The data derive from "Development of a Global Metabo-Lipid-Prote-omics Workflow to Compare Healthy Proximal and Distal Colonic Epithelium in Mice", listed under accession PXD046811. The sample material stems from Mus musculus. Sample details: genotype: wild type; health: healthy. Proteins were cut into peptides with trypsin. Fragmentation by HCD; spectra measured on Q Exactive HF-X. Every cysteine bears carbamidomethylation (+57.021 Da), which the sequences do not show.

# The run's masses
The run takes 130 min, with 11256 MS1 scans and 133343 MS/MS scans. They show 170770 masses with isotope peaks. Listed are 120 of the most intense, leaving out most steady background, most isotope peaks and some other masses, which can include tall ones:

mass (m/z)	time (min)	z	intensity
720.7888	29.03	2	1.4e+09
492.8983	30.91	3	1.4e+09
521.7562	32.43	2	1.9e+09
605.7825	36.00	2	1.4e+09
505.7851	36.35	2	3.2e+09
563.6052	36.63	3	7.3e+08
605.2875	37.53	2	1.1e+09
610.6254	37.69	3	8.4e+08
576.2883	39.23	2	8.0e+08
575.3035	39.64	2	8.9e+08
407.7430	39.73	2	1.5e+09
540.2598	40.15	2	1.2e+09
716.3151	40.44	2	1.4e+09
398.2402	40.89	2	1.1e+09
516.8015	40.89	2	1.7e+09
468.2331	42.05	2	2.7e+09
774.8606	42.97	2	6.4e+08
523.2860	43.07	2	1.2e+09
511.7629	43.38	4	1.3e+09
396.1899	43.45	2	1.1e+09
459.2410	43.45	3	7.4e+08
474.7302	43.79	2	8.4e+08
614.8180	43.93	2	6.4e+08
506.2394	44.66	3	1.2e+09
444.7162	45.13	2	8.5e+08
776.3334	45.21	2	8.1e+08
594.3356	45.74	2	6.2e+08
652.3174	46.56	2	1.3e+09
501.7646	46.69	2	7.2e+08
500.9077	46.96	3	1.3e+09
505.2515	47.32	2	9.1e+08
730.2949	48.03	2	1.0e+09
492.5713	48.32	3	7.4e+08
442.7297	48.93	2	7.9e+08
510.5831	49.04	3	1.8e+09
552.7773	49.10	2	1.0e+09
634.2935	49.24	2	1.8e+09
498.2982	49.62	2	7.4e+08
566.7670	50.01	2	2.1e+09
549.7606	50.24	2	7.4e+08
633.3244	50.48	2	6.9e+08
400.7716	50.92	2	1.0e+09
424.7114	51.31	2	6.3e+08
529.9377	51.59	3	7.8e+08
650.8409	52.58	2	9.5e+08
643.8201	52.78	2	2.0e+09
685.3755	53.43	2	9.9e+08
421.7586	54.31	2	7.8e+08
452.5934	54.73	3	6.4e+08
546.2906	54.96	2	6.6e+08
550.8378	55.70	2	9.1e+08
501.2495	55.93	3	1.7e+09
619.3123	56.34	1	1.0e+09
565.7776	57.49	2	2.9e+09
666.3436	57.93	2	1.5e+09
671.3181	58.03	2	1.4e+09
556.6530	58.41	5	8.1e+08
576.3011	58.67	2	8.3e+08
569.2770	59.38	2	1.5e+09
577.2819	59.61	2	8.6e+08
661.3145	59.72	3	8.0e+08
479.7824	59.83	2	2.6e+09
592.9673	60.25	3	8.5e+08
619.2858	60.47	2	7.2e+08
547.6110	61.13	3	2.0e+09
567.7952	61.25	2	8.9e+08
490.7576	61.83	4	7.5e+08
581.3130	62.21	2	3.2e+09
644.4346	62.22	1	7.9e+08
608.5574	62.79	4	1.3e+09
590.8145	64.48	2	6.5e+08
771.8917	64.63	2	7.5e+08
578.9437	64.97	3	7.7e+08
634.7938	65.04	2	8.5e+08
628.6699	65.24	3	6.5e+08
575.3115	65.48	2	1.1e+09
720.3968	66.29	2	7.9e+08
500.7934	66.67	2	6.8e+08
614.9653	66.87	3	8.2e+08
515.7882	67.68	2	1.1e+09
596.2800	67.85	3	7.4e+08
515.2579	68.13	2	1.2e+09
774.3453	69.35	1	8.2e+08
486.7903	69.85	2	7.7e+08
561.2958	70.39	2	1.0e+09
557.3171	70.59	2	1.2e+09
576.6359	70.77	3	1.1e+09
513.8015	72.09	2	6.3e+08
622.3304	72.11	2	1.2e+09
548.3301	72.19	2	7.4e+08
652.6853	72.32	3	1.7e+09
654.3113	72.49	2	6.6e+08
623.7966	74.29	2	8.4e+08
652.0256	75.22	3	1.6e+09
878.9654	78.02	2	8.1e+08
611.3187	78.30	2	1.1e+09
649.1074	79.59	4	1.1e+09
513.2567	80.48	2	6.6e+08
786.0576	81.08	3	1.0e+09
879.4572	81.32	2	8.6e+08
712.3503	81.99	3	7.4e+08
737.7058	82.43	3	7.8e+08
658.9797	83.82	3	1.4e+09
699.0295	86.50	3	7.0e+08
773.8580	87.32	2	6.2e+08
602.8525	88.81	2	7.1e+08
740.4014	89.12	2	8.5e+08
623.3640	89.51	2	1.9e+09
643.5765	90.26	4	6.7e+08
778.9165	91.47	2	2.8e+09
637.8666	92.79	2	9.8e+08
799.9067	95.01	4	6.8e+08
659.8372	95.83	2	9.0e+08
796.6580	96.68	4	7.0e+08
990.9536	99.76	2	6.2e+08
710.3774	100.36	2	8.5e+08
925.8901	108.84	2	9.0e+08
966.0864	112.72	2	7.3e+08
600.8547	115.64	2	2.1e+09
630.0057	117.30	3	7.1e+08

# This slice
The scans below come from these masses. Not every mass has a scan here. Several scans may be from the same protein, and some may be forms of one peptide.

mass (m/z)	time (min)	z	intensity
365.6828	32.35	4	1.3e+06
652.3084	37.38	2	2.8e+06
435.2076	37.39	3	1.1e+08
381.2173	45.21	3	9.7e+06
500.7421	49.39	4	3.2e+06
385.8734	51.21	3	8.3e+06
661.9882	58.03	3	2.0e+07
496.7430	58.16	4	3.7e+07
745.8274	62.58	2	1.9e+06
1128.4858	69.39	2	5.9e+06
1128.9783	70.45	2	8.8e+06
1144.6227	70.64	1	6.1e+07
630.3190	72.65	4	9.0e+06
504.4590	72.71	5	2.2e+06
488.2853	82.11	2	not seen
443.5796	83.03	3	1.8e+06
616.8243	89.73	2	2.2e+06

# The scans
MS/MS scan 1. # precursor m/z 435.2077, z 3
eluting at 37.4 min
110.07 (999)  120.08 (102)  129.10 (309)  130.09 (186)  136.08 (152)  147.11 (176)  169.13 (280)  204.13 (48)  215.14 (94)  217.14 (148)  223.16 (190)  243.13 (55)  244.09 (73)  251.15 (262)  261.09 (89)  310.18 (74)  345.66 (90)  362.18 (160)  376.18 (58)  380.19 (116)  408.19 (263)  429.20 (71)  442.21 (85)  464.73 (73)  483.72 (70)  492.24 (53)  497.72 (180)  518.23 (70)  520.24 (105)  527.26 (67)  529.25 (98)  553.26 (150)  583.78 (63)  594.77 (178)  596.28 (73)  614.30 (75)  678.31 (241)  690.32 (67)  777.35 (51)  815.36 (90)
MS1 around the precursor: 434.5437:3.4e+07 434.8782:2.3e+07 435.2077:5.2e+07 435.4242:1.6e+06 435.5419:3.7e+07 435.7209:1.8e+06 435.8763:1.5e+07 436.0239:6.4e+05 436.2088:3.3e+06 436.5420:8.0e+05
ID: HLEFSHDQYK (0.99)
Protein: N-acetylneuraminate-9-phosphate synthase (Nans, Q99J77)
Fragment matches:
110.07 (999)(imm(H))  120.08 (102)(imm(F))  129.10 (309)(y1-H2O)  130.09 (186)(y1-NH3)  136.08 (152)(imm(Y))  147.11 (176)(y1)  169.13 (280)(unassigned)  204.13 (48)(unassigned)  215.14 (94)(internal LE-CO)  217.14 (148)(unassigned)  223.16 (190)(a2)  243.13 (55)(internal LE)  244.09 (73)(internal DQ)  251.15 (262)(b2)  261.09 (89)(unassigned)  310.18 (74)(y2)  345.66 (90)(y5(2+))  362.18 (160)(b3-H2O)  376.18 (58)(b6(2+))  380.19 (116)(b3)  408.19 (263)(unassigned)  429.20 (71)(prec-H2O(3+))  442.21 (85)(unassigned)  464.73 (73)(unassigned)  483.72 (70)(unassigned)  492.24 (53)(unassigned)  497.72 (180)(b8(2+))  518.23 (70)(y8-H2O(2+))  520.24 (105)(unassigned)  527.26 (67)(b4)  529.25 (98)(unassigned)  553.26 (150)(y4)  583.78 (63)(y9(2+))  594.77 (178)(unassigned)  596.28 (73)(b5-H2O)  614.30 (75)(b5)  678.31 (241)(unassigned)  690.32 (67)(y5)  777.35 (51)(y6)  815.36 (90)(unassigned)

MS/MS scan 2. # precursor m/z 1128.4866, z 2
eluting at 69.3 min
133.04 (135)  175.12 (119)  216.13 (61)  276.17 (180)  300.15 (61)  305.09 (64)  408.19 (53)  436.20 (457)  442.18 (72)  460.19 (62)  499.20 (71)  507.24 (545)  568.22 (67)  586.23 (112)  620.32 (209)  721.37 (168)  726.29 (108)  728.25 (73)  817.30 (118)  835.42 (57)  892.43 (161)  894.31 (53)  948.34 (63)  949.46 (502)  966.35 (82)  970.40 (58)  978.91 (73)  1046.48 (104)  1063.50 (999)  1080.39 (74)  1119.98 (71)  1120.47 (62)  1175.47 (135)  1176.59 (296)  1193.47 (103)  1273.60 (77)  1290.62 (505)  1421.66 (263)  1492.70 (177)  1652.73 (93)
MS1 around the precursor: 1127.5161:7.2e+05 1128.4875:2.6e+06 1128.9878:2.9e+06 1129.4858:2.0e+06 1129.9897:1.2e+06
ID: EGICGSCAMNINGGNTLACTR (0.99)
Protein: Succinate dehydrogenase [ubiquinone] iron-sulfur subunit, mitochondrial (Sdhb, Q9CQA3)
Fragment matches:
133.04 (135)(imm(C(cam)))  175.12 (119)(y1)  216.13 (61)(unassigned)  276.17 (180)(y2)  300.15 (61)(b3)  305.09 (64)(internal CGS)  408.19 (53)(unassigned)  436.20 (457)(y3)  442.18 (72)(b4-H2O)  460.19 (62)(b4)  499.20 (71)(b5-H2O)  507.24 (545)(y4)  568.22 (67)(unassigned)  586.23 (112)(b6-H2O)  620.32 (209)(y5)  721.37 (168)(y6)  726.29 (108)(unassigned)  728.25 (73)(unassigned)  817.30 (118)(b8-H2O)  835.42 (57)(unassigned)  892.43 (161)(y8)  894.31 (53)(unassigned)  948.34 (63)(b9-H2O)  949.46 (502)(y9)  966.35 (82)(b9)  970.40 (58)(y18-NH3(2+))  978.91 (73)(y18(2+))  1046.48 (104)(y10-NH3)  1063.50 (999)(y10)  1080.39 (74)(b10)  1119.98 (71)(unassigned)  1120.47 (62)(unassigned)  1175.47 (135)(b11-H2O)  1176.59 (296)(y11)  1193.47 (103)(b11)  1273.60 (77)(y12-NH3)  1290.62 (505)(y12)  1421.66 (263)(y13)  1492.70 (177)(y14)  1652.73 (93)(y15)

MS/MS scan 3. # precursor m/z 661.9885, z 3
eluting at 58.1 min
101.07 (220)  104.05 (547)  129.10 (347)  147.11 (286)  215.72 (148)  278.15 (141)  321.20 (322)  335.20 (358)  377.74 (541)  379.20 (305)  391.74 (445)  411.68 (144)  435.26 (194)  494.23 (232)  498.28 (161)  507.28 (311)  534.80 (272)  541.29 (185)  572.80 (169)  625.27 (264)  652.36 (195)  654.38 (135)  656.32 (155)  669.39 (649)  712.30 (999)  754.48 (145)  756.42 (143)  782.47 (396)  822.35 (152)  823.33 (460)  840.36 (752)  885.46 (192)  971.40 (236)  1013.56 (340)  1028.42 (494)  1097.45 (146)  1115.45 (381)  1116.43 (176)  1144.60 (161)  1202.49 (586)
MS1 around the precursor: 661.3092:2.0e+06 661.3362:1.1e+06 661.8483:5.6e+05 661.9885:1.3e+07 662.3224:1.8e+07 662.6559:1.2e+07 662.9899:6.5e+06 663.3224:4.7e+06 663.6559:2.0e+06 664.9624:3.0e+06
ID: KGRPMVISSGMQSMDTMK (0.99)
Protein: N-acetylneuraminate-9-phosphate synthase (Nans, Q99J77)
Fragment matches:
101.07 (220)(imm(Q))  104.05 (547)(imm(M))  129.10 (347)(y1-H2O)  147.11 (286)(y1)  215.72 (148)(unassigned)  278.15 (141)(y2)  321.20 (322)(unassigned)  335.20 (358)(b6(2+))  377.74 (541)(unassigned)  379.20 (305)(y3)  391.74 (445)(b7(2+))  411.68 (144)(y7-H2O(2+))  435.26 (194)(b8(2+))  494.23 (232)(y4)  498.28 (161)(b10-H2O(2+))  507.28 (311)(b10(2+))  534.80 (272)(unassigned)  541.29 (185)(unassigned)  572.80 (169)(b11(2+))  625.27 (264)(y5)  652.36 (195)(b6-NH3)  654.38 (135)(unassigned)  656.32 (155)(prec-NH3(3+))  669.39 (649)(b6)  712.30 (999)(y6)  754.48 (145)(a7)  756.42 (143)(unassigned)  782.47 (396)(b7)  822.35 (152)(y7-H2O)  823.33 (460)(y7-NH3)  840.36 (752)(y7)  885.46 (192)(unassigned)  971.40 (236)(y8)  1013.56 (340)(b10)  1028.42 (494)(y9)  1097.45 (146)(y10-H2O)  1115.45 (381)(y10)  1116.43 (176)(unassigned)  1144.60 (161)(b11)  1202.49 (586)(y11)

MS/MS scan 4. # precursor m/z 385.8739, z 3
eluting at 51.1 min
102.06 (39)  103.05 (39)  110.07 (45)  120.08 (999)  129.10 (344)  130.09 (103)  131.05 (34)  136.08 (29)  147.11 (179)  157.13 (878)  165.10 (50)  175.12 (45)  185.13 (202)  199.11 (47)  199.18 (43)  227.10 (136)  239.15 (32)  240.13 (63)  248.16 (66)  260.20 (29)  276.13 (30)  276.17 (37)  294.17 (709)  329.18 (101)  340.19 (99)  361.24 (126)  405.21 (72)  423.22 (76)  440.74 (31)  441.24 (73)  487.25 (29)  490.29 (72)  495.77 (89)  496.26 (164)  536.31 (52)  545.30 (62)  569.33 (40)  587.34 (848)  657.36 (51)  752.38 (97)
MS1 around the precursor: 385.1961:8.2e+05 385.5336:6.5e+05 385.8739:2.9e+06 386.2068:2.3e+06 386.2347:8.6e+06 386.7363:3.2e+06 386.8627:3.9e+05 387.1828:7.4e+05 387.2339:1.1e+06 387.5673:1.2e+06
ID: FQKSELEFK (0.99)
Protein: N-acetylneuraminate-9-phosphate synthase (Nans, Q99J77)
Fragment matches:
102.06 (39)(imm(E))  103.05 (39)(unassigned)  110.07 (45)(unassigned)  120.08 (999)(imm(F))  129.10 (344)(y1-H2O)  130.09 (103)(y1-NH3)  131.05 (34)(unassigned)  136.08 (29)(unassigned)  147.11 (179)(y1)  157.13 (878)(unassigned)  165.10 (50)(unassigned)  175.12 (45)(unassigned)  185.13 (202)(unassigned)  199.11 (47)(unassigned)  199.18 (43)(unassigned)  227.10 (136)(unassigned)  239.15 (32)(unassigned)  240.13 (63)(unassigned)  248.16 (66)(unassigned)  260.20 (29)(unassigned)  276.13 (30)(b2)  276.17 (37)(y2-H2O)  294.17 (709)(unassigned)  329.18 (101)(unassigned)  340.19 (99)(unassigned)  361.24 (126)(unassigned)  405.21 (72)(y3-H2O)  423.22 (76)(y3)  440.74 (31)(y7(2+))  441.24 (73)(unassigned)  487.25 (29)(unassigned)  490.29 (72)(unassigned)  495.77 (89)(y8-H2O(2+))  496.26 (164)(y8-NH3(2+))  536.31 (52)(y4)  545.30 (62)(unassigned)  569.33 (40)(unassigned)  587.34 (848)(unassigned)  657.36 (51)(unassigned)  752.38 (97)(y6)

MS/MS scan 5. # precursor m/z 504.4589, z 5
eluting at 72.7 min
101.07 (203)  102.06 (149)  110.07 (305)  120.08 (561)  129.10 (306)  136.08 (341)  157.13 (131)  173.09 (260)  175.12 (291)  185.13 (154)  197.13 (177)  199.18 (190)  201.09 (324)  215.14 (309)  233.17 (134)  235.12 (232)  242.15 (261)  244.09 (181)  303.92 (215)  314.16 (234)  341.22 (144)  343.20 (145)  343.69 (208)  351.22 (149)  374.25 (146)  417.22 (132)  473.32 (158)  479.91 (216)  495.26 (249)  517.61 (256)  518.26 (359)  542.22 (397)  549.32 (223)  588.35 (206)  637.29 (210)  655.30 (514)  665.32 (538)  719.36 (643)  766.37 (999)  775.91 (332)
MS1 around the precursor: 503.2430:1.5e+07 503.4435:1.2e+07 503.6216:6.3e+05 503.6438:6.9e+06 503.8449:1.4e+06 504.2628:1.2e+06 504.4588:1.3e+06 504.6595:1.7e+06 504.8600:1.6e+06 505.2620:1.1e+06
ID: HPCFIIAEIGQNHQGDIDVAKR (0.90)
Protein: N-acetylneuraminate-9-phosphate synthase (Nans, Q99J77)
Fragment matches:
101.07 (203)(imm(Q))  102.06 (149)(imm(E))  110.07 (305)(imm(H))  120.08 (561)(imm(F))  129.10 (306)(unassigned)  136.08 (341)(unassigned)  157.13 (131)(internal IA-CO)  173.09 (260)(internal AE-CO)  175.12 (291)(y1)  185.13 (154)(internal IA)  197.13 (177)(unassigned)  199.18 (190)(unassigned)  201.09 (324)(internal AE)  215.14 (309)(unassigned)  233.17 (134)(unassigned)  235.12 (232)(b2)  242.15 (261)(unassigned)  244.09 (181)(unassigned)  303.92 (215)(unassigned)  314.16 (234)(unassigned)  341.22 (144)(unassigned)  343.20 (145)(unassigned)  343.69 (208)(unassigned)  351.22 (149)(y6(2+))  374.25 (146)(y3)  417.22 (132)(unassigned)  473.32 (158)(y4)  479.91 (216)(y13(3+))  495.26 (249)(unassigned)  517.61 (256)(y14(3+))  518.26 (359)(unassigned)  542.22 (397)(b4)  549.32 (223)(unassigned)  588.35 (206)(y5)  637.29 (210)(b5-H2O)  655.30 (514)(b5)  665.32 (538)(unassigned)  719.36 (643)(y13(2+))  766.37 (999)(unassigned)  775.91 (332)(y14(2+))

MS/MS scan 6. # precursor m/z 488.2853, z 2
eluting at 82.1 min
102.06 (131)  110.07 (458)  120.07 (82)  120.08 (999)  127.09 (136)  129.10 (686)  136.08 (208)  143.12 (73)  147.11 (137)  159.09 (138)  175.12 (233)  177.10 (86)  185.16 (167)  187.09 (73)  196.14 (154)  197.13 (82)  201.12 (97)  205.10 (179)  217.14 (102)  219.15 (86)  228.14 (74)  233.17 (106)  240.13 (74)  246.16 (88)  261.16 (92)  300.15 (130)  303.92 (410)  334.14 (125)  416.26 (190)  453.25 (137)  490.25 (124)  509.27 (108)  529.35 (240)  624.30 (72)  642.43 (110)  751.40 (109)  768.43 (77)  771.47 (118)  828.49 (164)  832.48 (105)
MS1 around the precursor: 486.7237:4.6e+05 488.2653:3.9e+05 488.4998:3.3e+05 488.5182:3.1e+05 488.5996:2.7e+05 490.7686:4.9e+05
ID: FGELLAAVR (0.99)
Protein: Tripartite motif-containing protein 16 (Trim16, Q99PP9)
Fragment matches:
102.06 (131)(imm(E))  110.07 (458)(unassigned)  120.07 (82)(unassigned)  120.08 (999)(imm(F))  127.09 (136)(unassigned)  129.10 (686)(unassigned)  136.08 (208)(unassigned)  143.12 (73)(unassigned)  147.11 (137)(unassigned)  159.09 (138)(unassigned)  175.12 (233)(y1)  177.10 (86)(a2)  185.16 (167)(unassigned)  187.09 (73)(b2-H2O)  196.14 (154)(unassigned)  197.13 (82)(unassigned)  201.12 (97)(unassigned)  205.10 (179)(b2)  217.14 (102)(unassigned)  219.15 (86)(unassigned)  228.14 (74)(unassigned)  233.17 (106)(unassigned)  240.13 (74)(unassigned)  246.16 (88)(unassigned)  261.16 (92)(unassigned)  300.15 (130)(internal GEL)  303.92 (410)(unassigned)  334.14 (125)(b3)  416.26 (190)(y4)  453.25 (137)(unassigned)  490.25 (124)(unassigned)  509.27 (108)(unassigned)  529.35 (240)(y5)  624.30 (72)(unassigned)  642.43 (110)(y6)  751.40 (109)(unassigned)  768.43 (77)(unassigned)  771.47 (118)(y7)  828.49 (164)(y8)  832.48 (105)(unassigned)

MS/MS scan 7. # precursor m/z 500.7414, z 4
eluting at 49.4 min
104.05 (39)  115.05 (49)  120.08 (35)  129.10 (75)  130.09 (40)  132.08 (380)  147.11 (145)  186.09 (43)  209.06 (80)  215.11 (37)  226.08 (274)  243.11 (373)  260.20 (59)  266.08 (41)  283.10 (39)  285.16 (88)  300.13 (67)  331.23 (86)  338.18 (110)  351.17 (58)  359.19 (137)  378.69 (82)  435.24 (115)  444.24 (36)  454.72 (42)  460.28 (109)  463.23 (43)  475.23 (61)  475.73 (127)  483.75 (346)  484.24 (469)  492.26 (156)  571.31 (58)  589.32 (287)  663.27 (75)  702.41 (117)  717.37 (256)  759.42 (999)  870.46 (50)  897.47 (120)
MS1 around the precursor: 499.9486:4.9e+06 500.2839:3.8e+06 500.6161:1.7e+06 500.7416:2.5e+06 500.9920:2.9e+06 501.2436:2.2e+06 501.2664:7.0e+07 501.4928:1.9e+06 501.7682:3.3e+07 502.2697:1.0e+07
ID: KGRPMVISSGMQSM(+15.99)DTMK (0.20); else KGRPMVISSGM(+15.99)QSMDTMK (0.20); else KGRPM(+15.99)VISSGMQSMDTMK (0.15); else KGRPMVISSGMQSMDTM(+15.99)K (0.05)
Protein: N-acetylneuraminate-9-phosphate synthase (Nans, Q99J77), if the peptide is right
Fragment matches (first sequence):
104.05 (39)(imm(M))  115.05 (49)(unassigned)  120.08 (35)(unassigned)  129.10 (75)(y1-H2O)  130.09 (40)(y1-NH3)  132.08 (380)(unassigned)  147.11 (145)(y1)  186.09 (43)(unassigned)  209.06 (80)(unassigned)  215.11 (37)(unassigned)  226.08 (274)(unassigned)  243.11 (373)(unassigned)  260.20 (59)(unassigned)  266.08 (41)(unassigned)  283.10 (39)(unassigned)  285.16 (88)(unassigned)  300.13 (67)(unassigned)  331.23 (86)(unassigned)  338.18 (110)(unassigned)  351.17 (58)(unassigned)  359.19 (137)(unassigned)  378.69 (82)(unassigned)  435.24 (115)(unassigned)  444.24 (36)(unassigned)  454.72 (42)(unassigned)  460.28 (109)(unassigned)  463.23 (43)(unassigned)  475.23 (61)(unassigned)  475.73 (127)(unassigned)  483.75 (346)(unassigned)  484.24 (469)(unassigned)  492.26 (156)(unassigned)  571.31 (58)(unassigned)  589.32 (287)(unassigned)  663.27 (75)(unassigned)  702.41 (117)(unassigned)  717.37 (256)(unassigned)  759.42 (999)(unassigned)  870.46 (50)(unassigned)  897.47 (120)(unassigned)
Another precursor seems to contribute: NQGIEEALK [z=2] - b2 243.11, y2 260.20, b3 300.13, y3 331.23, y4 460.28, y5 589.32, y6 702.41, y7 759.42

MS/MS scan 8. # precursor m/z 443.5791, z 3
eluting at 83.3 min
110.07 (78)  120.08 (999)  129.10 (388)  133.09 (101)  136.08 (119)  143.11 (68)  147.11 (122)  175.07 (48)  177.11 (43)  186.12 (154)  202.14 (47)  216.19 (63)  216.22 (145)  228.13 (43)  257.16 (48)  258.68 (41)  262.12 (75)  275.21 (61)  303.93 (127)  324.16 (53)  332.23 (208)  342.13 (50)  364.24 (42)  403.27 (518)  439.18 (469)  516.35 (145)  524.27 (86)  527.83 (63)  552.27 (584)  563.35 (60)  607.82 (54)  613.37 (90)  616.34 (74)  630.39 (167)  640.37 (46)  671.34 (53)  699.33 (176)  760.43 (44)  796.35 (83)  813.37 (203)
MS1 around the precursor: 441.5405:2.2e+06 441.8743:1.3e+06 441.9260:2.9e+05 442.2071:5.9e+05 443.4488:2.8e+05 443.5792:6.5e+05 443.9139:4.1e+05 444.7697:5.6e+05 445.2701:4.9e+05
ID: PPEDIFNLAGKK (0.99)
Protein: N-acetylneuraminate-9-phosphate synthase (Nans, Q99J77)
Fragment matches:
110.07 (78)(unassigned)  120.08 (999)(imm(F))  129.10 (388)(y1-H2O)  133.09 (101)(unassigned)  136.08 (119)(unassigned)  143.11 (68)(unassigned)  147.11 (122)(y1)  175.07 (48)(unassigned)  177.11 (43)(unassigned)  186.12 (154)(internal GK)  202.14 (47)(y4(2+))  216.19 (63)(unassigned)  216.22 (145)(unassigned)  228.13 (43)(internal NL)  257.16 (48)(internal AGK)  258.68 (41)(y5(2+))  262.12 (75)(internal FN)  275.21 (61)(y2)  303.93 (127)(unassigned)  324.16 (53)(b3)  332.23 (208)(y3)  342.13 (50)(internal PED)  364.24 (42)(unassigned)  403.27 (518)(y4)  439.18 (469)(b4)  516.35 (145)(y5)  524.27 (86)(a5)  527.83 (63)(unassigned)  552.27 (584)(b5)  563.35 (60)(unassigned)  607.82 (54)(y11-NH3(2+))  613.37 (90)(y6-NH3)  616.34 (74)(y11(2+))  630.39 (167)(y6)  640.37 (46)(unassigned)  671.34 (53)(a6)  699.33 (176)(b6)  760.43 (44)(unassigned)  796.35 (83)(b7-NH3)  813.37 (203)(b7)

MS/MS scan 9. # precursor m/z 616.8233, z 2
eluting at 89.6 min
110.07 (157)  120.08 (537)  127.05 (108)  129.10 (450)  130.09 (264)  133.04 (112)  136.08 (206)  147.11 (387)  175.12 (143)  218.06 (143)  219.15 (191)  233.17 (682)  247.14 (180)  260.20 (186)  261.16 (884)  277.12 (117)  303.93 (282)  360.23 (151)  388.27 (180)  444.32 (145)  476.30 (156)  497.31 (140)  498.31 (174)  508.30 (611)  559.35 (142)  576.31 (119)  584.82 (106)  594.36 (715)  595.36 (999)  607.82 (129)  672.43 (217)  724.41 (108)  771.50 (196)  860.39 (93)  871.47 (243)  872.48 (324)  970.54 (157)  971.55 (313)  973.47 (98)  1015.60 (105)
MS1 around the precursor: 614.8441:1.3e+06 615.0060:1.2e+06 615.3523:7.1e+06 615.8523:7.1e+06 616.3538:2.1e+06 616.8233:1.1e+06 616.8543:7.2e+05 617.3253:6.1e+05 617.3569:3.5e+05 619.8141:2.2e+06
ID: CGPM(+15.99)VLDALIK (0.99)
Protein: Succinate dehydrogenase [ubiquinone] iron-sulfur subunit, mitochondrial (Sdhb, Q9CQA3)
Fragment matches:
110.07 (157)(unassigned)  120.08 (537)(unassigned)  127.05 (108)(unassigned)  129.10 (450)(y1-H2O)  130.09 (264)(y1-NH3)  133.04 (112)(a1)  136.08 (206)(unassigned)  147.11 (387)(y1)  175.12 (143)(unassigned)  218.06 (143)(b2)  219.15 (191)(unassigned)  233.17 (682)(unassigned)  247.14 (180)(unassigned)  260.20 (186)(y2)  261.16 (884)(unassigned)  277.12 (117)(unassigned)  303.93 (282)(unassigned)  360.23 (151)(unassigned)  388.27 (180)(unassigned)  444.32 (145)(y4)  476.30 (156)(y9-CH4SO(2+))  497.31 (140)(unassigned)  498.31 (174)(unassigned)  508.30 (611)(y9(2+))  559.35 (142)(y5)  576.31 (119)(unassigned)  584.82 (106)(prec-CH4SO(2+))  594.36 (715)(unassigned)  595.36 (999)(unassigned)  607.82 (129)(prec-H2O(2+))  672.43 (217)(y6)  724.41 (108)(unassigned)  771.50 (196)(y7)  860.39 (93)(unassigned)  871.47 (243)(unassigned)  872.48 (324)(unassigned)  970.54 (157)(unassigned)  971.55 (313)(unassigned)  973.47 (98)(unassigned)  1015.60 (105)(y9)

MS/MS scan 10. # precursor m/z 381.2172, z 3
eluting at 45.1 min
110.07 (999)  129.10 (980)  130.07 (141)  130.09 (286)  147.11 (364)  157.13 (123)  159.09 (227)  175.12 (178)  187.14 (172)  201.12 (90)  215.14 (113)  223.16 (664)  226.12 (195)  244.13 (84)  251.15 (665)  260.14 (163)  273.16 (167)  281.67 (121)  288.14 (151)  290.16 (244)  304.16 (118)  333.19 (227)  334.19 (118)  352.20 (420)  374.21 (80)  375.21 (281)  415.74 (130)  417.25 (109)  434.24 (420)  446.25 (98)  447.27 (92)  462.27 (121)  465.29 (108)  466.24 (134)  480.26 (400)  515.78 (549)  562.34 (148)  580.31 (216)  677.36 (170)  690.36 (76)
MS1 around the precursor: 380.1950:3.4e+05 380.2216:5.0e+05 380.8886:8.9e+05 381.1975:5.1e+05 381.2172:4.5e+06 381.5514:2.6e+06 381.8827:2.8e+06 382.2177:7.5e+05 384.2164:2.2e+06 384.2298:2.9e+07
ID: HITLDKTWK (0.99)
Protein: N-acetylneuraminate-9-phosphate synthase (Nans, Q99J77)
Fragment matches:
110.07 (999)(imm(H))  129.10 (980)(y1-H2O)  130.07 (141)(unassigned)  130.09 (286)(y1-NH3)  147.11 (364)(y1)  157.13 (123)(unassigned)  159.09 (227)(imm(W))  175.12 (178)(unassigned)  187.14 (172)(internal IT-CO)  201.12 (90)(unassigned)  215.14 (113)(internal IT)  223.16 (664)(a2)  226.12 (195)(unassigned)  244.13 (84)(internal DK)  251.15 (665)(b2)  260.14 (163)(internal TW-CO)  273.16 (167)(y4-NH3(2+))  281.67 (121)(y4(2+))  288.14 (151)(internal TW)  290.16 (244)(unassigned)  304.16 (118)(unassigned)  333.19 (227)(y2)  334.19 (118)(b3-H2O)  352.20 (420)(b3)  374.21 (80)(unassigned)  375.21 (281)(prec-H2O(3+))  415.74 (130)(unassigned)  417.25 (109)(unassigned)  434.24 (420)(y3)  446.25 (98)(y7(2+))  447.27 (92)(b4-H2O)  462.27 (121)(unassigned)  465.29 (108)(unassigned)  466.24 (134)(unassigned)  480.26 (400)(unassigned)  515.78 (549)(unassigned)  562.34 (148)(y4)  580.31 (216)(b5)  677.36 (170)(y5)  690.36 (76)(unassigned)

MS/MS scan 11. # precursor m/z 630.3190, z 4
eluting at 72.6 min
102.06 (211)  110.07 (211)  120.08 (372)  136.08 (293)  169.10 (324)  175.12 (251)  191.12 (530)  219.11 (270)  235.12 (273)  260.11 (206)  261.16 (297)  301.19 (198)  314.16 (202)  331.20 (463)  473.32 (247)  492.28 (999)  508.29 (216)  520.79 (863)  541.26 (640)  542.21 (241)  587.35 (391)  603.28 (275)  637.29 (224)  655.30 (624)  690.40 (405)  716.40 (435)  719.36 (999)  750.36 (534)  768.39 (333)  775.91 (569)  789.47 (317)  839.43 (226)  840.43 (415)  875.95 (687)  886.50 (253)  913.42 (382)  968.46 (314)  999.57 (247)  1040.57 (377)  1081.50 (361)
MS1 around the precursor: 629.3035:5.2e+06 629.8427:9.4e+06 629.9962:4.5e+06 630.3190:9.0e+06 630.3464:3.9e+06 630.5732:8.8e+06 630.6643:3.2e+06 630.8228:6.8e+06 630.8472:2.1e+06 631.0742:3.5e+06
Same neutral mass as scan 5, at another charge and at about the same time. Recurring here: that scan's b2, b5, y1, y4, y13(2+) and y14(2+).
ID: HPCFIIAEIGQNHQGDIDVAKR (0.90)
Protein: N-acetylneuraminate-9-phosphate synthase (Nans, Q99J77)
Fragment matches:
102.06 (211)(imm(E))  110.07 (211)(imm(H))  120.08 (372)(imm(F))  136.08 (293)(unassigned)  169.10 (324)(unassigned)  175.12 (251)(y1)  191.12 (530)(unassigned)  219.11 (270)(unassigned)  235.12 (273)(b2)  260.11 (206)(unassigned)  261.16 (297)(unassigned)  301.19 (198)(unassigned)  314.16 (202)(unassigned)  331.20 (463)(unassigned)  473.32 (247)(y4)  492.28 (999)(unassigned)  508.29 (216)(unassigned)  520.79 (863)(unassigned)  541.26 (640)(unassigned)  542.21 (241)(unassigned)  587.35 (391)(unassigned)  603.28 (275)(unassigned)  637.29 (224)(b5-H2O)  655.30 (624)(b5)  690.40 (405)(unassigned)  716.40 (435)(unassigned)  719.36 (999)(y13(2+))  750.36 (534)(unassigned)  768.39 (333)(b6)  775.91 (569)(y14(2+))  789.47 (317)(unassigned)  839.43 (226)(b7)  840.43 (415)(y15(2+))  875.95 (687)(y16(2+))  886.50 (253)(unassigned)  913.42 (382)(unassigned)  968.46 (314)(b8)  999.57 (247)(unassigned)  1040.57 (377)(unassigned)  1081.50 (361)(unassigned)

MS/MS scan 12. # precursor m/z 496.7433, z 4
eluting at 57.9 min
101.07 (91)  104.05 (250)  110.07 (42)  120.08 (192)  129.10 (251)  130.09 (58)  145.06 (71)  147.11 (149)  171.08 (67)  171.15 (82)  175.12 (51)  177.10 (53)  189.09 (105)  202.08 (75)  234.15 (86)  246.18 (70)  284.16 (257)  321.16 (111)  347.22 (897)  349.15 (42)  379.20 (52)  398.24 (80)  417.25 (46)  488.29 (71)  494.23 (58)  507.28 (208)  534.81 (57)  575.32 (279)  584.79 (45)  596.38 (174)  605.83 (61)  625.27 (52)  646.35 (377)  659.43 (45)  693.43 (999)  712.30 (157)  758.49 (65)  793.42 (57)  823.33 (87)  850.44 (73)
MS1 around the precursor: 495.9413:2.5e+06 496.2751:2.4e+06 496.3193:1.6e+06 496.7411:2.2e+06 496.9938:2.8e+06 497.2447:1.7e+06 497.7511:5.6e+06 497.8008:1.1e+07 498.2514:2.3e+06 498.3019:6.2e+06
The same neutral mass as scan 3, in a different charge state and at about the same time. Recurring here: scan 3's b10(2+), y1, y3, y4, y5 and y6.
ID: KGRPMVISSGMQSMDTMK (0.90)
Protein: N-acetylneuraminate-9-phosphate synthase (Nans, Q99J77)
Fragment matches:
101.07 (91)(imm(Q))  104.05 (250)(imm(M))  110.07 (42)(unassigned)  120.08 (192)(unassigned)  129.10 (251)(y1-H2O)  130.09 (58)(y1-NH3)  145.06 (71)(unassigned)  147.11 (149)(y1)  171.08 (67)(unassigned)  171.15 (82)(unassigned)  175.12 (51)(unassigned)  177.10 (53)(unassigned)  189.09 (105)(unassigned)  202.08 (75)(unassigned)  234.15 (86)(unassigned)  246.18 (70)(unassigned)  284.16 (257)(unassigned)  321.16 (111)(unassigned)  347.22 (897)(unassigned)  349.15 (42)(unassigned)  379.20 (52)(y3)  398.24 (80)(unassigned)  417.25 (46)(unassigned)  488.29 (71)(unassigned)  494.23 (58)(y4)  507.28 (208)(b10(2+))  534.81 (57)(unassigned)  575.32 (279)(unassigned)  584.79 (45)(unassigned)  596.38 (174)(unassigned)  605.83 (61)(unassigned)  625.27 (52)(y5)  646.35 (377)(unassigned)  659.43 (45)(unassigned)  693.43 (999)(unassigned)  712.30 (157)(y6)  758.49 (65)(unassigned)  793.42 (57)(unassigned)  823.33 (87)(y7-NH3)  850.44 (73)(unassigned)

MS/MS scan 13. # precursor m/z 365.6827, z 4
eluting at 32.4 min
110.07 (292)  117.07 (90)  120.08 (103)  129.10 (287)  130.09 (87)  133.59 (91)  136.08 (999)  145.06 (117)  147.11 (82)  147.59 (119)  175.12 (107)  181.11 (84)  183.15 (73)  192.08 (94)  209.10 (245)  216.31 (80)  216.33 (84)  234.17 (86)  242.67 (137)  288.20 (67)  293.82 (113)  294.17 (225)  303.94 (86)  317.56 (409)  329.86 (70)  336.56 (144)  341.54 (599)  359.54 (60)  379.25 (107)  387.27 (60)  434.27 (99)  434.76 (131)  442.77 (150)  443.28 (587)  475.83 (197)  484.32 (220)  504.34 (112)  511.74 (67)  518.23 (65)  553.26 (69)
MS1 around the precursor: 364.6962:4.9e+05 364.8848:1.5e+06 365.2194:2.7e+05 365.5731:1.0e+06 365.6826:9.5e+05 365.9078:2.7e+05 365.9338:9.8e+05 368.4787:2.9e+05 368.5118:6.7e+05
ID: RHLEFSHDQYK (0.90)
Protein: N-acetylneuraminate-9-phosphate synthase (Nans, Q99J77)
Fragment matches:
110.07 (292)(imm(H))  117.07 (90)(unassigned)  120.08 (103)(imm(F))  129.10 (287)(y1-H2O)  130.09 (87)(y1-NH3)  133.59 (91)(unassigned)  136.08 (999)(imm(Y))  145.06 (117)(unassigned)  147.11 (82)(y1)  147.59 (119)(b2(2+))  175.12 (107)(unassigned)  181.11 (84)(unassigned)  183.15 (73)(unassigned)  192.08 (94)(unassigned)  209.10 (245)(unassigned)  216.31 (80)(unassigned)  216.33 (84)(unassigned)  234.17 (86)(unassigned)  242.67 (137)(unassigned)  288.20 (67)(unassigned)  293.82 (113)(unassigned)  294.17 (225)(b2)  303.94 (86)(unassigned)  317.56 (409)(unassigned)  329.86 (70)(unassigned)  336.56 (144)(unassigned)  341.54 (599)(unassigned)  359.54 (60)(unassigned)  379.25 (107)(unassigned)  387.27 (60)(unassigned)  434.27 (99)(unassigned)  434.76 (131)(unassigned)  442.77 (150)(unassigned)  443.28 (587)(unassigned)  475.83 (197)(unassigned)  484.32 (220)(unassigned)  504.34 (112)(unassigned)  511.74 (67)(b8(2+))  518.23 (65)(y8-H2O(2+))  553.26 (69)(y4)

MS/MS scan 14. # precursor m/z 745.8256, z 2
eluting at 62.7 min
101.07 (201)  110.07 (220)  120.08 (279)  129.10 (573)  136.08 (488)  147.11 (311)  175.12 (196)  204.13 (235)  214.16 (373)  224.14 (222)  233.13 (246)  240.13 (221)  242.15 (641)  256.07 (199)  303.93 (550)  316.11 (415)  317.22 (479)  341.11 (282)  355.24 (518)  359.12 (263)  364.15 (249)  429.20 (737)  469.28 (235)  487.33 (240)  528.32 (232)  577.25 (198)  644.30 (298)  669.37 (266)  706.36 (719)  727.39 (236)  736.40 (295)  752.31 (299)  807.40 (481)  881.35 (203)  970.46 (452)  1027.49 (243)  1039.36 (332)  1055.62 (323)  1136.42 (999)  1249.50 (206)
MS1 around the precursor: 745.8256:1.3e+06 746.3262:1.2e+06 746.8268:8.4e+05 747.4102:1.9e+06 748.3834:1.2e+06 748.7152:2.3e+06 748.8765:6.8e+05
ID: QLLPCEM(+15.99)ACNE(-18.01)K (0.35)
Protein: N-acetylneuraminate-9-phosphate synthase (Nans, Q99J77), if the peptide is right
Fragment matches:
101.07 (201)(a1)  110.07 (220)(unassigned)  120.08 (279)(unassigned)  129.10 (573)(y1-H2O)  136.08 (488)(unassigned)  147.11 (311)(y1)  175.12 (196)(unassigned)  204.13 (235)(unassigned)  214.16 (373)(a2)  224.14 (222)(b2-H2O)  233.13 (246)(unassigned)  240.13 (221)(y2-H2O)  242.15 (641)(b2)  256.07 (199)(unassigned)  303.93 (550)(unassigned)  316.11 (415)(unassigned)  317.22 (479)(unassigned)  341.11 (282)(unassigned)  355.24 (518)(b3)  359.12 (263)(unassigned)  364.15 (249)(unassigned)  429.20 (737)(unassigned)  469.28 (235)(unassigned)  487.33 (240)(unassigned)  528.32 (232)(unassigned)  577.25 (198)(unassigned)  644.30 (298)(unassigned)  669.37 (266)(unassigned)  706.36 (719)(unassigned)  727.39 (236)(unassigned)  736.40 (295)(unassigned)  752.31 (299)(unassigned)  807.40 (481)(unassigned)  881.35 (203)(unassigned)  970.46 (452)(unassigned)  1027.49 (243)(unassigned)  1039.36 (332)(y8)  1055.62 (323)(unassigned)  1136.42 (999)(y9)  1249.50 (206)(y10)

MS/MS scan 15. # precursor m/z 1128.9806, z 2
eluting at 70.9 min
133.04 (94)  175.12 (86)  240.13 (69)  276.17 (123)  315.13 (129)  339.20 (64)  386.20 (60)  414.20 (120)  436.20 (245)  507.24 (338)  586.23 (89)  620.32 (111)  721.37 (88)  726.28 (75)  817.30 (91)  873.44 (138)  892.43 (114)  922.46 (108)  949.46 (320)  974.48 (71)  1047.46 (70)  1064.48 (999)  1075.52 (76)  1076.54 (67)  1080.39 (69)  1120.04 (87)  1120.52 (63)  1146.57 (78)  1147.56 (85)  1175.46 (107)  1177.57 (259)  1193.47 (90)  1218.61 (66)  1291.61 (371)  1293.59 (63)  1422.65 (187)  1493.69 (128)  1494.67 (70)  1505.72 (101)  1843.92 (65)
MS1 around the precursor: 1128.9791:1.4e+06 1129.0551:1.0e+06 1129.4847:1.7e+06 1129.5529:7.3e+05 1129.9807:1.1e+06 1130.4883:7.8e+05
Compared with scan 2, the neutral mass is about 0.99 Da heavier. Shared peaks include that scan's y1, y2, y3, y4, y5, y6, y8 and y9. Shifted by that mass: scan 2's y10 to 1064.48, y11 to 1177.57, y12 to 1291.61, y13 to 1422.65, y14 to 1493.69.
ID: EGICGSCAMNIN(+0.98)GGNTLACTR (0.99)
Protein: Succinate dehydrogenase [ubiquinone] iron-sulfur subunit, mitochondrial (Sdhb, Q9CQA3)
Fragment matches:
133.04 (94)(imm(C(cam)))  175.12 (86)(y1)  240.13 (69)(unassigned)  276.17 (123)(y2)  315.13 (129)(unassigned)  339.20 (64)(unassigned)  386.20 (60)(internal GNTL)  414.20 (120)(unassigned)  436.20 (245)(y3)  507.24 (338)(y4)  586.23 (89)(b6-H2O)  620.32 (111)(y5)  721.37 (88)(y6)  726.28 (75)(unassigned)  817.30 (91)(b8-H2O)  873.44 (138)(unassigned)  892.43 (114)(y8)  922.46 (108)(unassigned)  949.46 (320)(y9)  974.48 (71)(unassigned)  1047.46 (70)(y10-NH3)  1064.48 (999)(y10)  1075.52 (76)(unassigned)  1076.54 (67)(unassigned)  1080.39 (69)(b10)  1120.04 (87)(unassigned)  1120.52 (63)(unassigned)  1146.57 (78)(unassigned)  1147.56 (85)(unassigned)  1175.46 (107)(b11-H2O)  1177.57 (259)(y11)  1193.47 (90)(b11)  1218.61 (66)(unassigned)  1291.61 (371)(y12)  1293.59 (63)(unassigned)  1422.65 (187)(y13)  1493.69 (128)(y14)  1494.67 (70)(unassigned)  1505.72 (101)(unassigned)  1843.92 (65)(unassigned)

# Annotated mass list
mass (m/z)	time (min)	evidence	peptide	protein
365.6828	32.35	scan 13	RHLEFSHDQYK	Nans
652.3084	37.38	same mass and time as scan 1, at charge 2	HLEFSHDQYK	Nans
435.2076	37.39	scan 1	HLEFSHDQYK	Nans
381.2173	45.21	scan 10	HITLDKTWK	Nans
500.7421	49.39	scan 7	KGRPMVISSGMQSM(+15.99)DTMK (only a guess)	Nans, if the peptide is right
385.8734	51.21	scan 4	FQKSELEFK	Nans
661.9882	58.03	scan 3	KGRPMVISSGMQSMDTMK	Nans
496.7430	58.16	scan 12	KGRPMVISSGMQSMDTMK	Nans
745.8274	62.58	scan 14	QLLPCEM(+15.99)ACNE(-18.01)K (only a guess)	Nans, if the peptide is right
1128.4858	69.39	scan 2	EGICGSCAMNINGGNTLACTR	Sdhb
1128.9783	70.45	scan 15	EGICGSCAMNIN(+0.98)GGNTLACTR	Sdhb
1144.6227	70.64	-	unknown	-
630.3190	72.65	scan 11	HPCFIIAEIGQNHQGDIDVAKR	Nans
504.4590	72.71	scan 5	HPCFIIAEIGQNHQGDIDVAKR	Nans
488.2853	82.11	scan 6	FGELLAAVR	Trim16
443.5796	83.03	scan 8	PPEDIFNLAGKK	Nans
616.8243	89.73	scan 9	CGPM(+15.99)VLDALIK	Sdhb

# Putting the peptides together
- Scans 1, 3, 4, 5, 8, 10, 11, 12 and 13: 7 peptides of N-acetylneuraminate-9-phosphate synthase (Nans, Q99J77). These scans cover residues 17-38, 53-61, 86-96, 149-166, 238-246 and 323-334 of its 359 residues. Scans 7 and 14 may belong here too.
- Scans 2, 9 and 15: 2 peptides of Succinate dehydrogenase [ubiquinone] iron-sulfur subunit, mitochondrial (Sdhb, Q9CQA3). These scans cover residues 70-80 and 97-117 of its 282 residues.